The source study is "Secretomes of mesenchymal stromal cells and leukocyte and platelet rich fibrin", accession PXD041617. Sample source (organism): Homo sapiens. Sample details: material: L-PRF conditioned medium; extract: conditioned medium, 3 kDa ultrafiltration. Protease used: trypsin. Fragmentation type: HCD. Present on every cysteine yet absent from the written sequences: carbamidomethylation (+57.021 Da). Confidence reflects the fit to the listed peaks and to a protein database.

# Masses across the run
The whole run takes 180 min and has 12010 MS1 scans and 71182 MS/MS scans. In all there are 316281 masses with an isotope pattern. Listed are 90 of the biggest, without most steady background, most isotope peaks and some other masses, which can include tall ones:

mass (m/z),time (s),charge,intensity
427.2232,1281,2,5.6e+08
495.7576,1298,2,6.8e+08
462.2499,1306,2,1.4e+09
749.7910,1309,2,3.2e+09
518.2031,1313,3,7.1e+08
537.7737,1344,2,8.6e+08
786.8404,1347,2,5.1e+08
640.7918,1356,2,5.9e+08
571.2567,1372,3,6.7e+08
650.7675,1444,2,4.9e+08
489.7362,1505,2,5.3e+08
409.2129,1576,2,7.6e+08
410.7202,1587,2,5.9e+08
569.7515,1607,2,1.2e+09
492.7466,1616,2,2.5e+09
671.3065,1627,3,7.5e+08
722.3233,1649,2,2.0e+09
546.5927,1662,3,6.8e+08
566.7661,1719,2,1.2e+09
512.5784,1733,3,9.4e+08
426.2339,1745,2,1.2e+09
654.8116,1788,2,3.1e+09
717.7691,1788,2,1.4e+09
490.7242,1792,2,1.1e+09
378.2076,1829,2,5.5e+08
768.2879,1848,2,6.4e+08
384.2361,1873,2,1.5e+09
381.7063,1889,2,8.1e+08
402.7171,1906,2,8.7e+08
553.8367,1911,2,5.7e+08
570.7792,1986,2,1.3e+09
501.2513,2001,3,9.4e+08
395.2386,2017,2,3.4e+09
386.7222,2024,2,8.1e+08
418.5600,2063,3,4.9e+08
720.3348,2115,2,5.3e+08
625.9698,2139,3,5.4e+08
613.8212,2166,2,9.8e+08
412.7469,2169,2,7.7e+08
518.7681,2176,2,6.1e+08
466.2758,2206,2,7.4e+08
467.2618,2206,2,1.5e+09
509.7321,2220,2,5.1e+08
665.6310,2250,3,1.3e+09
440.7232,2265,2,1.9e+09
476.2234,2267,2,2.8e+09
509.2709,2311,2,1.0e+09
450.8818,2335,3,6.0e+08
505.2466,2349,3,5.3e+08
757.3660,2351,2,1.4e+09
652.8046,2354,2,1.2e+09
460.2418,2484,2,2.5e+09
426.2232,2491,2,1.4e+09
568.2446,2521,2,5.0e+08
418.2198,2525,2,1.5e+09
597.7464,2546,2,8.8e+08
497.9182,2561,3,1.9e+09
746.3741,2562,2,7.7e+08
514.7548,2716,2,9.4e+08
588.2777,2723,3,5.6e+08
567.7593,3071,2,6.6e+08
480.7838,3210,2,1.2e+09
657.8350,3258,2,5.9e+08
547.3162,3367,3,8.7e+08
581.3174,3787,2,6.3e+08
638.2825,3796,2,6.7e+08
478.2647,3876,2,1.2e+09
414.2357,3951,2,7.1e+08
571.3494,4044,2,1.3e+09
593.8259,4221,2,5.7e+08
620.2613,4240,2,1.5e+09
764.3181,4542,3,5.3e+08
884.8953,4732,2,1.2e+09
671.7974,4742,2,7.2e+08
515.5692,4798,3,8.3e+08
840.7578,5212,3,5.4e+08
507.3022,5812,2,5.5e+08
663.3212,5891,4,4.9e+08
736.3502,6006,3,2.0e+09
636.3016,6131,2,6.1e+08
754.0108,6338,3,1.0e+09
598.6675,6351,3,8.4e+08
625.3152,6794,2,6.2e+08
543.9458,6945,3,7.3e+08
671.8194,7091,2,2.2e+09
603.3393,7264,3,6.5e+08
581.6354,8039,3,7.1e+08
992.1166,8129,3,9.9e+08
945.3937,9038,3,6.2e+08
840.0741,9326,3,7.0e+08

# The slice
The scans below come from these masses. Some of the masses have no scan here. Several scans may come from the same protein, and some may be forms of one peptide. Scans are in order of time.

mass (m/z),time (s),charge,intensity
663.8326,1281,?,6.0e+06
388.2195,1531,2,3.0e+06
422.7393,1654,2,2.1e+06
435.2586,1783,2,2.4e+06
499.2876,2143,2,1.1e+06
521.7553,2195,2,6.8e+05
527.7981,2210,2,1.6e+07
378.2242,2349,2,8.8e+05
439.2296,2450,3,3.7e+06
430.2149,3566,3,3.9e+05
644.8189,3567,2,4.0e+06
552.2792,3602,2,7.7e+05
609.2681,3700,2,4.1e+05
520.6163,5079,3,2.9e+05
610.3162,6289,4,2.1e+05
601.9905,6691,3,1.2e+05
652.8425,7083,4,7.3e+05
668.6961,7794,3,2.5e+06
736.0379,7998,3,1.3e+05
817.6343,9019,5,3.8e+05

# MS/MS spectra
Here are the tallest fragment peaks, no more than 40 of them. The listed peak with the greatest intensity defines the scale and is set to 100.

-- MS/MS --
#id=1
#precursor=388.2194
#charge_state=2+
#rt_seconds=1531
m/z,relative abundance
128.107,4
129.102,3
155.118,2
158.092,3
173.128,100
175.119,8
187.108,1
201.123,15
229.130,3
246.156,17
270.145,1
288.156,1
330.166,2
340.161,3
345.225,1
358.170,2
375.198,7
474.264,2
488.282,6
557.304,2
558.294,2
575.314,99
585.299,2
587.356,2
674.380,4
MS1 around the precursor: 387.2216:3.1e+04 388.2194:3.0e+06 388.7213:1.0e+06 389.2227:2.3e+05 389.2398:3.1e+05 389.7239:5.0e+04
Annotation:
175.119 → y1
246.156 → y2
375.198 → y3
488.282 → y4
575.314 → y5
674.380 → y6
201.123 → b2
288.156 → b3
158.092 → y1-NH3
229.130 → y2-NH3
358.170 → y3-NH3
557.304 → y5-H2O
270.145 → b3-H2O
173.128 → a2
187.108 → int. VS
330.166 → int. SIE
Match: TVSIEAR
Estimated confidence: 99%
Source protein: Carboxypeptidase N subunit 2 (CPN2, P22792)

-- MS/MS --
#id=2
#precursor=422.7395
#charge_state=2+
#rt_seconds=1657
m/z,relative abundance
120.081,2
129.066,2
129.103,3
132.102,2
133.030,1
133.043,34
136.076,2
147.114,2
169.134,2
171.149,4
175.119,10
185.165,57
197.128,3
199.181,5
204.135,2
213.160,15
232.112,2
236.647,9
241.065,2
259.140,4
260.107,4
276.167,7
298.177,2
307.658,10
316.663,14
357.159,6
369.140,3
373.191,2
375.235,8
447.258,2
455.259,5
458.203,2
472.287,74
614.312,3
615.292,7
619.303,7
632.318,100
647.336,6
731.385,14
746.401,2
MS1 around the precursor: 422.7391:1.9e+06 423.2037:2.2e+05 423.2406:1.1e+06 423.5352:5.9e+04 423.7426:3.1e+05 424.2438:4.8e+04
Annotation:
175.119 → y1
276.167 → y2
375.235 → y3
472.287 → y4
236.647 → y4^2+
632.318 → y5
316.663 → y5^2+
731.385 → y6
213.160 → b2
373.191 → b3
259.140 → y2-NH3
455.259 → y4-NH3
614.312 → y5-H2O
615.292 → y5-NH3
307.658 → y5-H2O^2+
185.165 → a2
169.134 → int. PV-CO
197.128 → int. PV
232.112 → int. VC-CO
260.107 → int. VC
298.177 → int. PVT
357.159 → int. VCP
458.203 → int. CPVT
133.043 → C(cam) immonium
Match: LVCPVTR
Estimated confidence: 99%
Source protein: Carboxypeptidase N subunit 2 (CPN2, P22792)

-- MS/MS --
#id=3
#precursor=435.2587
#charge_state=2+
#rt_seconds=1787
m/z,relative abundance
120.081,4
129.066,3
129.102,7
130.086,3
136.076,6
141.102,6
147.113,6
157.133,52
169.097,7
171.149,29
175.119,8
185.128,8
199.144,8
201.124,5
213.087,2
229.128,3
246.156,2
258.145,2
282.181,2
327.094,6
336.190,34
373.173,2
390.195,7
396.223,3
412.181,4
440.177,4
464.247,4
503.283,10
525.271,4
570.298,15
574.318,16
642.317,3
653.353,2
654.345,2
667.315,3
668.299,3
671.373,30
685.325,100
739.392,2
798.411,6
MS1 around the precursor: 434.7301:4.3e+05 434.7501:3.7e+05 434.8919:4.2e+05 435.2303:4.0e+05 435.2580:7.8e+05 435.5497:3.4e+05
Annotation:
147.113 → y1
390.195 → y3
503.283 → y4
574.318 → y5
671.373 → y6
336.190 → y6^2+
199.144 → b2
129.102 → y1-H2O
130.086 → y1-NH3
258.145 → y2-H2O
373.173 → y3-NH3
654.345 → y6-NH3
171.149 → a2
282.181 → int. PAL
396.223 → int. PALN
525.271 → int. PALNE
Match: VVPALNEK
Estimated confidence: 99%
Source protein: Carboxypeptidase N subunit 2 (CPN2, P22792)

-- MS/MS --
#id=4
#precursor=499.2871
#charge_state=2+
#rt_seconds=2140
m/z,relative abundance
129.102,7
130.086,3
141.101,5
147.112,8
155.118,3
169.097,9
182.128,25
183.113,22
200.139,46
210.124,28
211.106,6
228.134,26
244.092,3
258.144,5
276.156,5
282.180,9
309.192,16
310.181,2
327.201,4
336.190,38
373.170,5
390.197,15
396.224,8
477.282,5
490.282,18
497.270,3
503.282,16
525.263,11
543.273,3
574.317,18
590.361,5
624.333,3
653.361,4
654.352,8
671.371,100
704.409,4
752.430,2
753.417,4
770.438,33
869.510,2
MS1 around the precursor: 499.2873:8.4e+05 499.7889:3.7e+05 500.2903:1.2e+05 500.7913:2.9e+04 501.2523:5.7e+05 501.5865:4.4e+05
Against scan 3, this peptide measures about 128.06 Da heavier. Shared peaks include scan 3's y1, y3, y4, y5, y6 and y6^2+. Moved by the same mass: scan 3's b2 to 327.201 (b3 here).
Annotation:
147.112 → y1
276.156 → y2
390.197 → y3
503.282 → y4
574.317 → y5
671.371 → y6
336.190 → y6^2+
770.438 → y7
869.510 → y8
228.134 → b2
327.201 → b3
129.102 → y1-H2O
130.086 → y1-NH3
258.144 → y2-H2O
373.170 → y3-NH3
653.361 → y6-H2O
752.430 → y7-H2O
753.417 → y7-NH3
210.124 → b2-H2O
211.106 → b2-NH3
309.192 → b3-H2O
477.282 → b5-H2O
590.361 → b6-H2O
704.409 → b7-H2O
200.139 → a2
490.282 → p-H2O^2+
141.101 → int. PA-CO
169.097 → int. PA
244.092 → int. NE
282.180 → int. PAL
396.224 → int. PALN
525.263 → int. PALNE
Match: QVVPALNEK
Estimated confidence: 99%
Source protein: Carboxypeptidase N subunit 2 (CPN2, P22792)

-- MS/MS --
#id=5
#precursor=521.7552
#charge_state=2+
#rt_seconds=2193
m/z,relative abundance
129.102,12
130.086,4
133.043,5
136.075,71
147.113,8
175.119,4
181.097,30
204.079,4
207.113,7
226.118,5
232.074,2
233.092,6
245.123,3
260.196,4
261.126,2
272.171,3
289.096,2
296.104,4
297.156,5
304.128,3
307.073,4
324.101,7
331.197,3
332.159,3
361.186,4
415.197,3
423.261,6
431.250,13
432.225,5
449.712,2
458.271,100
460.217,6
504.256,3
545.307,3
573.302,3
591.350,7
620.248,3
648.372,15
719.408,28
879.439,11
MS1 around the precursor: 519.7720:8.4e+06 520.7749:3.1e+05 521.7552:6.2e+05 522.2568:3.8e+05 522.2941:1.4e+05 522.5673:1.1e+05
Annotation:
147.113 → y1
260.196 → y2
423.261 → y3
591.350 → y5
648.372 → y6
719.408 → y7
879.439 → y8
324.101 → b2
620.248 → b6
129.102 → y1-H2O
130.086 → y1-NH3
296.104 → a2
204.079 → int. CA-CO
226.118 → int. AGP
232.074 → int. CA
289.096 → int. CAG
297.156 → int. AGPA
332.159 → int. PAY
133.043 → C(cam) immonium
136.075 → Y immonium
Match: YCAGPAYLK
Estimated confidence: 99%
Source protein: Carboxypeptidase N subunit 2 (CPN2, P22792)

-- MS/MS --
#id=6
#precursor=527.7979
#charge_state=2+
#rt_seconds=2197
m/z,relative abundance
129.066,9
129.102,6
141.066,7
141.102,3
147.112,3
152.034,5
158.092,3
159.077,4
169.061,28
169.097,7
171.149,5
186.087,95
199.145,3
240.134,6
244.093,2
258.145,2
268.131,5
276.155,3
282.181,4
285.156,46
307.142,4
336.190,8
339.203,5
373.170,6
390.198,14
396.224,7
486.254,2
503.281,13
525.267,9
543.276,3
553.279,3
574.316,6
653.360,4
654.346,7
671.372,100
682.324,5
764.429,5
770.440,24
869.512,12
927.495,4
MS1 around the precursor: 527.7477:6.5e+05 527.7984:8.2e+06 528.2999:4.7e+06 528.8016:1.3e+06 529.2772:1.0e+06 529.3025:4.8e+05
Against scan 4, this peptide measures about 57.02 Da heavier. The peaks in common include that scan's y2, y3, y4, y5, y6, y6^2+, y7 and y8. Moved by the same mass: that scan's b2 to 285.156 (b3 here).
Annotation:
147.112 → y1
276.155 → y2
390.198 → y3
503.281 → y4
574.316 → y5
671.372 → y6
336.190 → y6^2+
770.440 → y7
869.512 → y8
186.087 → b2
285.156 → b3
129.102 → y1-H2O
258.145 → y2-H2O
373.170 → y3-NH3
486.254 → y4-NH3
653.360 → y6-H2O
654.346 → y6-NH3
169.061 → b2-NH3
268.131 → b3-NH3
158.092 → a2
141.102 → int. PA-CO
169.097 → int. PA
171.149 → int. VV-CO
199.145 → int. VV
244.093 → int. NE
282.181 → int. PAL
396.224 → int. PALN
525.267 → int. PALNE
Match: GQVVPALNEK
Estimated confidence: 99%
Source protein: Carboxypeptidase N subunit 2 (CPN2, P22792)

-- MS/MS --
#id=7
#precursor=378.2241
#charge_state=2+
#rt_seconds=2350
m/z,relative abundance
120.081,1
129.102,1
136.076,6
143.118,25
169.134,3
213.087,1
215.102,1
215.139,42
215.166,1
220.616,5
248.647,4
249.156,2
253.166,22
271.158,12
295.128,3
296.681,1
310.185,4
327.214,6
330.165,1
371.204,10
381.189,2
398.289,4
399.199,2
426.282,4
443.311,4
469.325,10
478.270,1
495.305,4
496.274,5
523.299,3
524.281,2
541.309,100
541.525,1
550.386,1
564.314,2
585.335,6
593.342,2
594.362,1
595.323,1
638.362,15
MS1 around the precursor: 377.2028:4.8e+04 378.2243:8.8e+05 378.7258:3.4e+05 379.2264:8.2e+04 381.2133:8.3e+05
Annotation: -
Match: unknown

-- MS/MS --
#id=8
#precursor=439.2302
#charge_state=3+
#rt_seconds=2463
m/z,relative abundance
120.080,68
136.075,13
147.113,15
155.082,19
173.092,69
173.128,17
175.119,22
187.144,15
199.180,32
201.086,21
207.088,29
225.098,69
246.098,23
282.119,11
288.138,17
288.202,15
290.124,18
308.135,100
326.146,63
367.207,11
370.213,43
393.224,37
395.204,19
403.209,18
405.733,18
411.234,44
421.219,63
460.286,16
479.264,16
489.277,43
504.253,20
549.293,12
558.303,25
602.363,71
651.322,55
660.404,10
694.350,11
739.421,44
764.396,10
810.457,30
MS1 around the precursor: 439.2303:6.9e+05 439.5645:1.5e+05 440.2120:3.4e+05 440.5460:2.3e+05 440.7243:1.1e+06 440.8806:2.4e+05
Annotation:
175.119 → y1
288.202 → y2
489.277 → y4
602.363 → y5
739.421 → y6
370.213 → y6^2+
810.457 → y7
405.733 → y7^2+
479.264 → y8^2+
558.303 → y10^2+
201.086 → b2
549.293 → y10-H2O^2+
173.092 → a2
120.080 → F immonium
Match: AEGTFAHLSNLR
Estimated confidence: 99%
Source protein: Carboxypeptidase N subunit 2 (CPN2, P22792)

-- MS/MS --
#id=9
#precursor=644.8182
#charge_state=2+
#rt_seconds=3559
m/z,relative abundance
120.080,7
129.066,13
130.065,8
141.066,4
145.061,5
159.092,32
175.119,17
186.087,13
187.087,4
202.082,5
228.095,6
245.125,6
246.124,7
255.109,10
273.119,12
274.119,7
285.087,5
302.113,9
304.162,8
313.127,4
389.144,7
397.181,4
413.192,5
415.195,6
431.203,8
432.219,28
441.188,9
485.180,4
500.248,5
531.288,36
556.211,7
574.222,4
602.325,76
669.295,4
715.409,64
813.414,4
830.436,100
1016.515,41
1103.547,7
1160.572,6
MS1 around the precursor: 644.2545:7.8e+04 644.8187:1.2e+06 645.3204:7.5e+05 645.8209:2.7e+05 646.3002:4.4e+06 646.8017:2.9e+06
Annotation:
175.119 → y1
304.162 → y2
432.219 → y3
531.288 → y4
602.325 → y5
715.409 → y6
830.436 → y7
1016.515 → y8
1103.547 → y9
1160.572 → y10
129.066 → b2
186.087 → b3
273.119 → b4
574.222 → b6
415.195 → y3-NH3
813.414 → y7-NH3
500.248 → y8-NH3^2+
255.109 → b4-H2O
441.188 → b5-H2O
556.211 → b6-H2O
669.295 → b7-H2O
245.125 → a4
145.061 → int. GS
202.082 → int. GGS
246.124 → int. SW-CO
274.119 → int. SW
302.113 → int. WD
389.144 → int. SWD
159.092 → W immonium
Match: AGGSWDLAVQER
Estimated confidence: 99%
Source protein: Carboxypeptidase N subunit 2 (CPN2, P22792)

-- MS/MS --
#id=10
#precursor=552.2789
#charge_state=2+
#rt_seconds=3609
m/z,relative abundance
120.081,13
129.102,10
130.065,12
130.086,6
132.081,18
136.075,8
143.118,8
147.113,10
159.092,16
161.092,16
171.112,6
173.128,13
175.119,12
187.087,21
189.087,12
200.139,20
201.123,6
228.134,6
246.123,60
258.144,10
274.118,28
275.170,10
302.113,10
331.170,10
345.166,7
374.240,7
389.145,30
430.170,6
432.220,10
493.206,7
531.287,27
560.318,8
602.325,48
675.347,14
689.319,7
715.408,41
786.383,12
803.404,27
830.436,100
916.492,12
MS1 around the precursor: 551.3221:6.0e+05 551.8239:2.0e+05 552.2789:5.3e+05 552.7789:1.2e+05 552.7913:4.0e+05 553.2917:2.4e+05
Against scan 9, the neutral mass is about 185.08 Da lighter. The peaks in common include that scan's y1, y3, y4, y5, y6 and y7. Shifted by that mass: that scan's b6 to 389.145 (b3 here).
Annotation:
175.119 → y1
432.220 → y3
531.287 → y4
602.325 → y5
715.408 → y6
830.436 → y7
274.118 → b2
389.145 → b3
246.123 → a2
143.118 → int. AV-CO
171.112 → int. AV
200.139 → int. VQ-CO
228.134 → int. VQ
302.113 → int. WD
159.092 → W immonium
Match: SWDLAVQER
Estimated confidence: 99%
Source protein: Carboxypeptidase N subunit 2 (CPN2, P22792)

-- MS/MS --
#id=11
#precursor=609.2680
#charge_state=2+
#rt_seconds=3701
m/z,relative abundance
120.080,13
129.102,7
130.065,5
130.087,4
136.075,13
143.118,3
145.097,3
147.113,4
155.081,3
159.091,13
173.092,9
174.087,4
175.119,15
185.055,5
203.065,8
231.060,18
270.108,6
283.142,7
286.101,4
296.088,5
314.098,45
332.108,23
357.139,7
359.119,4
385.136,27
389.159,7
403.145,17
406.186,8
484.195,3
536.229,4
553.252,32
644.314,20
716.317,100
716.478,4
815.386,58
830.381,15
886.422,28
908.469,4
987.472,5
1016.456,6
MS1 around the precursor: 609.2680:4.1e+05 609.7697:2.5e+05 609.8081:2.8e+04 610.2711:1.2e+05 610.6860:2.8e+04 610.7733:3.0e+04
Annotation:
175.119 → y1
406.186 → y3
553.252 → y4
716.317 → y5
815.386 → y6
886.422 → y7
332.108 → b3
403.145 → b4
389.159 → y3-NH3
536.229 → y4-NH3
314.098 → b3-H2O
385.136 → b4-H2O
185.055 → int. DS-H2O
203.065 → int. DS
120.080 → F immonium
136.075 → Y immonium
Match: EDSAVYFCAR
Estimated confidence: 99%

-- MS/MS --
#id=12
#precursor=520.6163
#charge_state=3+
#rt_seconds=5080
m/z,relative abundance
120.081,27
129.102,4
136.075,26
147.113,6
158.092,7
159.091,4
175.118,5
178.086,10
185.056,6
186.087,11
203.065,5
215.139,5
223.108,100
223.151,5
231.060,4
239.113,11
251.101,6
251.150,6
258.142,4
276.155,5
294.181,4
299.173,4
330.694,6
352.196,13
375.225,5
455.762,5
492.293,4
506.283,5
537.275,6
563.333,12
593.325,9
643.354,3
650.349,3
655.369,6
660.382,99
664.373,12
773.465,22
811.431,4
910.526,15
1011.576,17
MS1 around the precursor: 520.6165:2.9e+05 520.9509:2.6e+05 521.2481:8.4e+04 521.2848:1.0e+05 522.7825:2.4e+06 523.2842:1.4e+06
Annotation:
175.118 → y1
492.293 → y4
563.333 → y5
660.382 → y6
330.694 → y6^2+
773.465 → y7
910.526 → y8
455.762 → y8^2+
1011.576 → y9
506.283 → y9^2+
655.369 → y12^2+
251.101 → b2
158.092 → y1-NH3
643.354 → y6-NH3
223.108 → a2
186.087 → int. NA
215.139 → int. IT
239.113 → int. TH
251.150 → int. HL
299.173 → int. NAI
352.196 → int. ITH
120.081 → F immonium
136.075 → Y immonium
Match: SYNAITHLPAGIFR
Estimated confidence: 99%
Source protein: Carboxypeptidase N subunit 2 (CPN2, P22792)

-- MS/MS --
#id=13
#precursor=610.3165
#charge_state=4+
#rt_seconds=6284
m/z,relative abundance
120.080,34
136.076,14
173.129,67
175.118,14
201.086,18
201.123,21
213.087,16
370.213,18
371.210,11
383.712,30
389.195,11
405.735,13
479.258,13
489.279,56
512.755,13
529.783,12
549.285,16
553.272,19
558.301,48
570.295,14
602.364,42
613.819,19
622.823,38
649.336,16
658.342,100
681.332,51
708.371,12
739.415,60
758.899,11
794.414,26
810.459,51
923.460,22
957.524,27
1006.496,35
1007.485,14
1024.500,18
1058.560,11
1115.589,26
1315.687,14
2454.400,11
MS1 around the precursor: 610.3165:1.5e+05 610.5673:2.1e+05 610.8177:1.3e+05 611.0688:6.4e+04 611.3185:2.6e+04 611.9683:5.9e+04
Against scan 8, this peptide measures about 1122.57 Da heavier. The peaks in common include scan 8's y4, y5, y6, y6^2+, y7, y7^2+, y8^2+ and y10^2+.
Annotation:
175.118 → y1
489.279 → y4
602.364 → y5
739.415 → y6
370.213 → y6^2+
810.459 → y7
405.735 → y7^2+
957.524 → y8
479.258 → y8^2+
1058.560 → y9
529.783 → y9^2+
1115.589 → y10
558.301 → y10^2+
622.823 → y11^2+
1315.687 → y12
658.342 → y12^2+
201.123 → b2
553.272 → b5
681.332 → b6
794.414 → b7
923.460 → b8
1024.500 → b9
512.755 → b9^2+
613.819 → y11-H2O^2+
649.336 → y12-H2O^2+
389.195 → b7-NH3^2+
1006.496 → b9-H2O
1007.485 → b9-NH3
173.129 → a2
201.086 → int. AE
120.080 → F immonium
Match: SLTHNQLETVAEGTFAHLSNLR
Estimated confidence: 99%
Source protein: Carboxypeptidase N subunit 2 (CPN2, P22792)

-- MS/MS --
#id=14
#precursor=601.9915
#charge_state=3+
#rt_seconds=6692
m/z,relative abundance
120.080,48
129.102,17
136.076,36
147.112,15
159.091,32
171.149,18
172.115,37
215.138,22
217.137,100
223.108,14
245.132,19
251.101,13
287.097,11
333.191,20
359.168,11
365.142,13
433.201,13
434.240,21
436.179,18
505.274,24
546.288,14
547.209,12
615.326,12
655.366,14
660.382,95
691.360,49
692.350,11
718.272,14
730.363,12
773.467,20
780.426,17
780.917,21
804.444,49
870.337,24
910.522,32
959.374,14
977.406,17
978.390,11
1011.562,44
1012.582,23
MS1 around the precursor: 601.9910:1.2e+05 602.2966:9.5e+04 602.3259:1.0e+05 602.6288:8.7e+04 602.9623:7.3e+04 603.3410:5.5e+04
Compared with scan 12, the neutral mass is about 244.13 Da heavier. The peaks in common include scan 12's y6, y7, y8, y9 and y12^2+.
Annotation:
660.382 → y6
773.467 → y7
910.522 → y8
1011.562 → y9
655.366 → y12^2+
780.426 → y14^2+
245.132 → b2
217.137 → a2
215.138 → int. IT
223.108 → int. SY-CO
251.101 → int. SY
436.179 → int. SYNA
120.080 → F immonium
136.076 → Y immonium
Match: MLSYNAITHLPAGIFR
Estimated confidence: 90%
Source protein: Carboxypeptidase N subunit 2 (CPN2, P22792)

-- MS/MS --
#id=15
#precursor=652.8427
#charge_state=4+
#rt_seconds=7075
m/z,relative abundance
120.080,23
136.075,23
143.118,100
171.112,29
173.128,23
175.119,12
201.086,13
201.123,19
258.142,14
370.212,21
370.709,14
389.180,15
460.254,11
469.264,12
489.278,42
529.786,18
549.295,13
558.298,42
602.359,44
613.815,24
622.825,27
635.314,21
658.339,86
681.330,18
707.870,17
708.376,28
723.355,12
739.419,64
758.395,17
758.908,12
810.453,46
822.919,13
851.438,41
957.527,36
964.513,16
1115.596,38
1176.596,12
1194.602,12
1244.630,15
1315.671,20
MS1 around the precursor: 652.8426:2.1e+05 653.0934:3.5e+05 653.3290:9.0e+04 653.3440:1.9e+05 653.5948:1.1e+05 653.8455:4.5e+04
Compared with scan 13, this peptide measures about 170.10 Da heavier. Shared peaks include scan 13's y7, y8, y9^2+, y10, y10^2+, y11^2+, y12 and y12^2+. Moved by the same mass: scan 13's b6 to 851.438 (b8 here), b7 to 964.513 (b9 here), b9 to 1194.602 (b11 here).
Annotation:
175.119 → y1
489.278 → y4
602.359 → y5
739.419 → y6
370.212 → y6^2+
810.453 → y7
957.527 → y8
529.786 → y9^2+
1115.596 → y10
558.298 → y10^2+
1244.630 → y11
622.825 → y11^2+
1315.671 → y12
658.339 → y12^2+
707.870 → y13^2+
758.395 → y14^2+
822.919 → y15^2+
171.112 → b2
258.142 → b3
851.438 → b8
964.513 → b9
1194.602 → b11
549.295 → y10-H2O^2+
613.815 → y11-H2O^2+
1176.596 → b11-H2O
143.118 → a2
173.128 → int. LS-CO
201.086 → int. AE
201.123 → int. LS
120.080 → F immonium
708.376 → y13^2+ iso1
Match: GLSLTHNQLETVAEGTFAHLSNLR
Estimated confidence: 99%
Source protein: Carboxypeptidase N subunit 2 (CPN2, P22792)

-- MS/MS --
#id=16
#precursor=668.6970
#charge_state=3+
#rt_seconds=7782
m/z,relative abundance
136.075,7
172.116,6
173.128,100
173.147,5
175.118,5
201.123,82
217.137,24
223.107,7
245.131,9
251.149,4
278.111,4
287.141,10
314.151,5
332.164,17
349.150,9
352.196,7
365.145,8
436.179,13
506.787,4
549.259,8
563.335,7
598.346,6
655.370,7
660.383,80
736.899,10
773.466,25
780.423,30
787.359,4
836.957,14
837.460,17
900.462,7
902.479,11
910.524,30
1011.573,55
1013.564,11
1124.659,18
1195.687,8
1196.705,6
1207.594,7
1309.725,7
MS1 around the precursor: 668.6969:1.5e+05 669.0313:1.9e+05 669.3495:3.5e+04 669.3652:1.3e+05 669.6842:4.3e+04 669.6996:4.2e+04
Against scan 14, this peptide measures about 200.12 Da heavier. Shared peaks include that scan's y6, y7, y8, y9, y12^2+ and y14^2+.
Annotation:
175.118 → y1
563.335 → y5
660.383 → y6
773.466 → y7
910.524 → y8
1011.573 → y9
1124.659 → y10
1195.687 → y11
598.346 → y11^2+
1309.725 → y12
655.370 → y12^2+
736.899 → y13^2+
780.423 → y14^2+
836.957 → y15^2+
902.479 → y16^2+
201.123 → b2
332.164 → b3
314.151 → b3-H2O
173.128 → a2
217.137 → int. LM-CO
245.131 → int. LM
251.149 → int. HL
278.111 → int. YN
349.150 → int. YNA
352.196 → int. ITH
365.145 → int. SYN
436.179 → int. SYNA
136.075 → Y immonium
837.460 → y15^2+ iso1
Match: SLMLSYNAITHLPAGIFR
Estimated confidence: 99%
Source protein: Carboxypeptidase N subunit 2 (CPN2, P22792)

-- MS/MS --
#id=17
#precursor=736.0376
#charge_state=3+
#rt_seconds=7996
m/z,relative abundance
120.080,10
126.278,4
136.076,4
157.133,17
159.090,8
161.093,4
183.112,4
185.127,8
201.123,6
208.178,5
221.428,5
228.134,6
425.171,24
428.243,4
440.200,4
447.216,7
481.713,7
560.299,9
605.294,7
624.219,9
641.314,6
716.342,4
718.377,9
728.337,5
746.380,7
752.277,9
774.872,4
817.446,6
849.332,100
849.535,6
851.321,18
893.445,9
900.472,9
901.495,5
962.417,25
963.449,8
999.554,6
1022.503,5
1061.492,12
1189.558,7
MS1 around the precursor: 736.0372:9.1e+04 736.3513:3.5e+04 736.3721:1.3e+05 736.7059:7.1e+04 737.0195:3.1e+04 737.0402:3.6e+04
Annotation:
624.219 → y4
752.277 → y5
849.332 → y6
425.171 → y6^2+
962.417 → y7
481.713 → y7^2+
1061.492 → y8
1189.558 → y9
185.127 → b2
605.294 → b6
718.377 → b7
817.446 → b8
900.472 → b9-H2O
999.554 → b10-H2O
157.133 → a2
183.112 → int. VT-H2O
201.123 → int. VT
228.134 → int. VQ
120.080 → F immonium
Match: ALGFTDIVTVQVLPQCECR
Estimated confidence: 99%
Source protein: Integrin beta-2 (ITGB2, P05107)

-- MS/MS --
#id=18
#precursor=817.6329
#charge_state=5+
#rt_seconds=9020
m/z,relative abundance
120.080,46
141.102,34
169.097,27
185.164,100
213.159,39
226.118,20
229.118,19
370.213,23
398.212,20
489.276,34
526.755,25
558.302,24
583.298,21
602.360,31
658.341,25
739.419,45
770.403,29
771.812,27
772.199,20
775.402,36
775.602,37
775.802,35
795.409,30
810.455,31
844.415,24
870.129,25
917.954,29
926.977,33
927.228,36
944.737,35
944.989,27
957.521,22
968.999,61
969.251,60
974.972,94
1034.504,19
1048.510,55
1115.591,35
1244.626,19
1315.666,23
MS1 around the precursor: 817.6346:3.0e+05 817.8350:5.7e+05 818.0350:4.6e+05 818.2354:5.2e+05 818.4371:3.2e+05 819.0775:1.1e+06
Relative to scan 15, the neutral mass is about 1475.79 Da heavier. The peaks in common include that scan's y6^2+, y7, y8, y10, y10^2+, y11, y12 and y12^2+.
Annotation:
489.276 → y4
602.360 → y5
739.419 → y6
370.213 → y6^2+
810.455 → y7
957.521 → y8
1115.591 → y10
558.302 → y10^2+
1244.626 → y11
1315.666 → y12
658.341 → y12^2+
870.129 → y24^3+
213.159 → b2
185.164 → a2
226.118 → int. PAG
120.080 → F immonium
Match: VLPAGLFAHTPCLVGLSLTHNQLETVAEGTFAHLSNLR
Estimated confidence: 90%
Source protein: Carboxypeptidase N subunit 2 (CPN2, P22792)

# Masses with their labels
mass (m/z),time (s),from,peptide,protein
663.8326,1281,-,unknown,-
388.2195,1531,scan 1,TVSIEAR,CPN2
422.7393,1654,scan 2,LVCPVTR,CPN2
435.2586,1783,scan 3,VVPALNEK,CPN2
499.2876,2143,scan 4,QVVPALNEK,CPN2
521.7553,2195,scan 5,YCAGPAYLK,CPN2
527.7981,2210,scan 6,GQVVPALNEK,CPN2
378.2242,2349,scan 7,unknown,-
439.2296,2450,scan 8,AEGTFAHLSNLR,CPN2
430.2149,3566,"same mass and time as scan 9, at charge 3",AGGSWDLAVQER,CPN2
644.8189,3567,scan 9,AGGSWDLAVQER,CPN2
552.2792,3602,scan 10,SWDLAVQER,CPN2
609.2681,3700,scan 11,EDSAVYFCAR,-
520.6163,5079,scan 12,SYNAITHLPAGIFR,CPN2
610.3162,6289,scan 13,SLTHNQLETVAEGTFAHLSNLR,CPN2
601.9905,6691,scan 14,MLSYNAITHLPAGIFR,CPN2
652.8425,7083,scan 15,GLSLTHNQLETVAEGTFAHLSNLR,CPN2
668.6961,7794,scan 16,SLMLSYNAITHLPAGIFR,CPN2
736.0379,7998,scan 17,ALGFTDIVTVQVLPQCECR,ITGB2
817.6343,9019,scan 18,VLPAGLFAHTPCLVGLSLTHNQLETVAEGTFAHLSNLR,CPN2

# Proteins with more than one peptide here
- Scans 1, 2, 3, 4, 5, 6, 8, 9, 10, 12, 13, 14, 15, 16 and 18: 15 peptides of Carboxypeptidase N subunit 2 (CPN2, P22792). These scans cover residues 279-334, 423-441, 443-449, 464-475 and 535-541 of its 545 residues.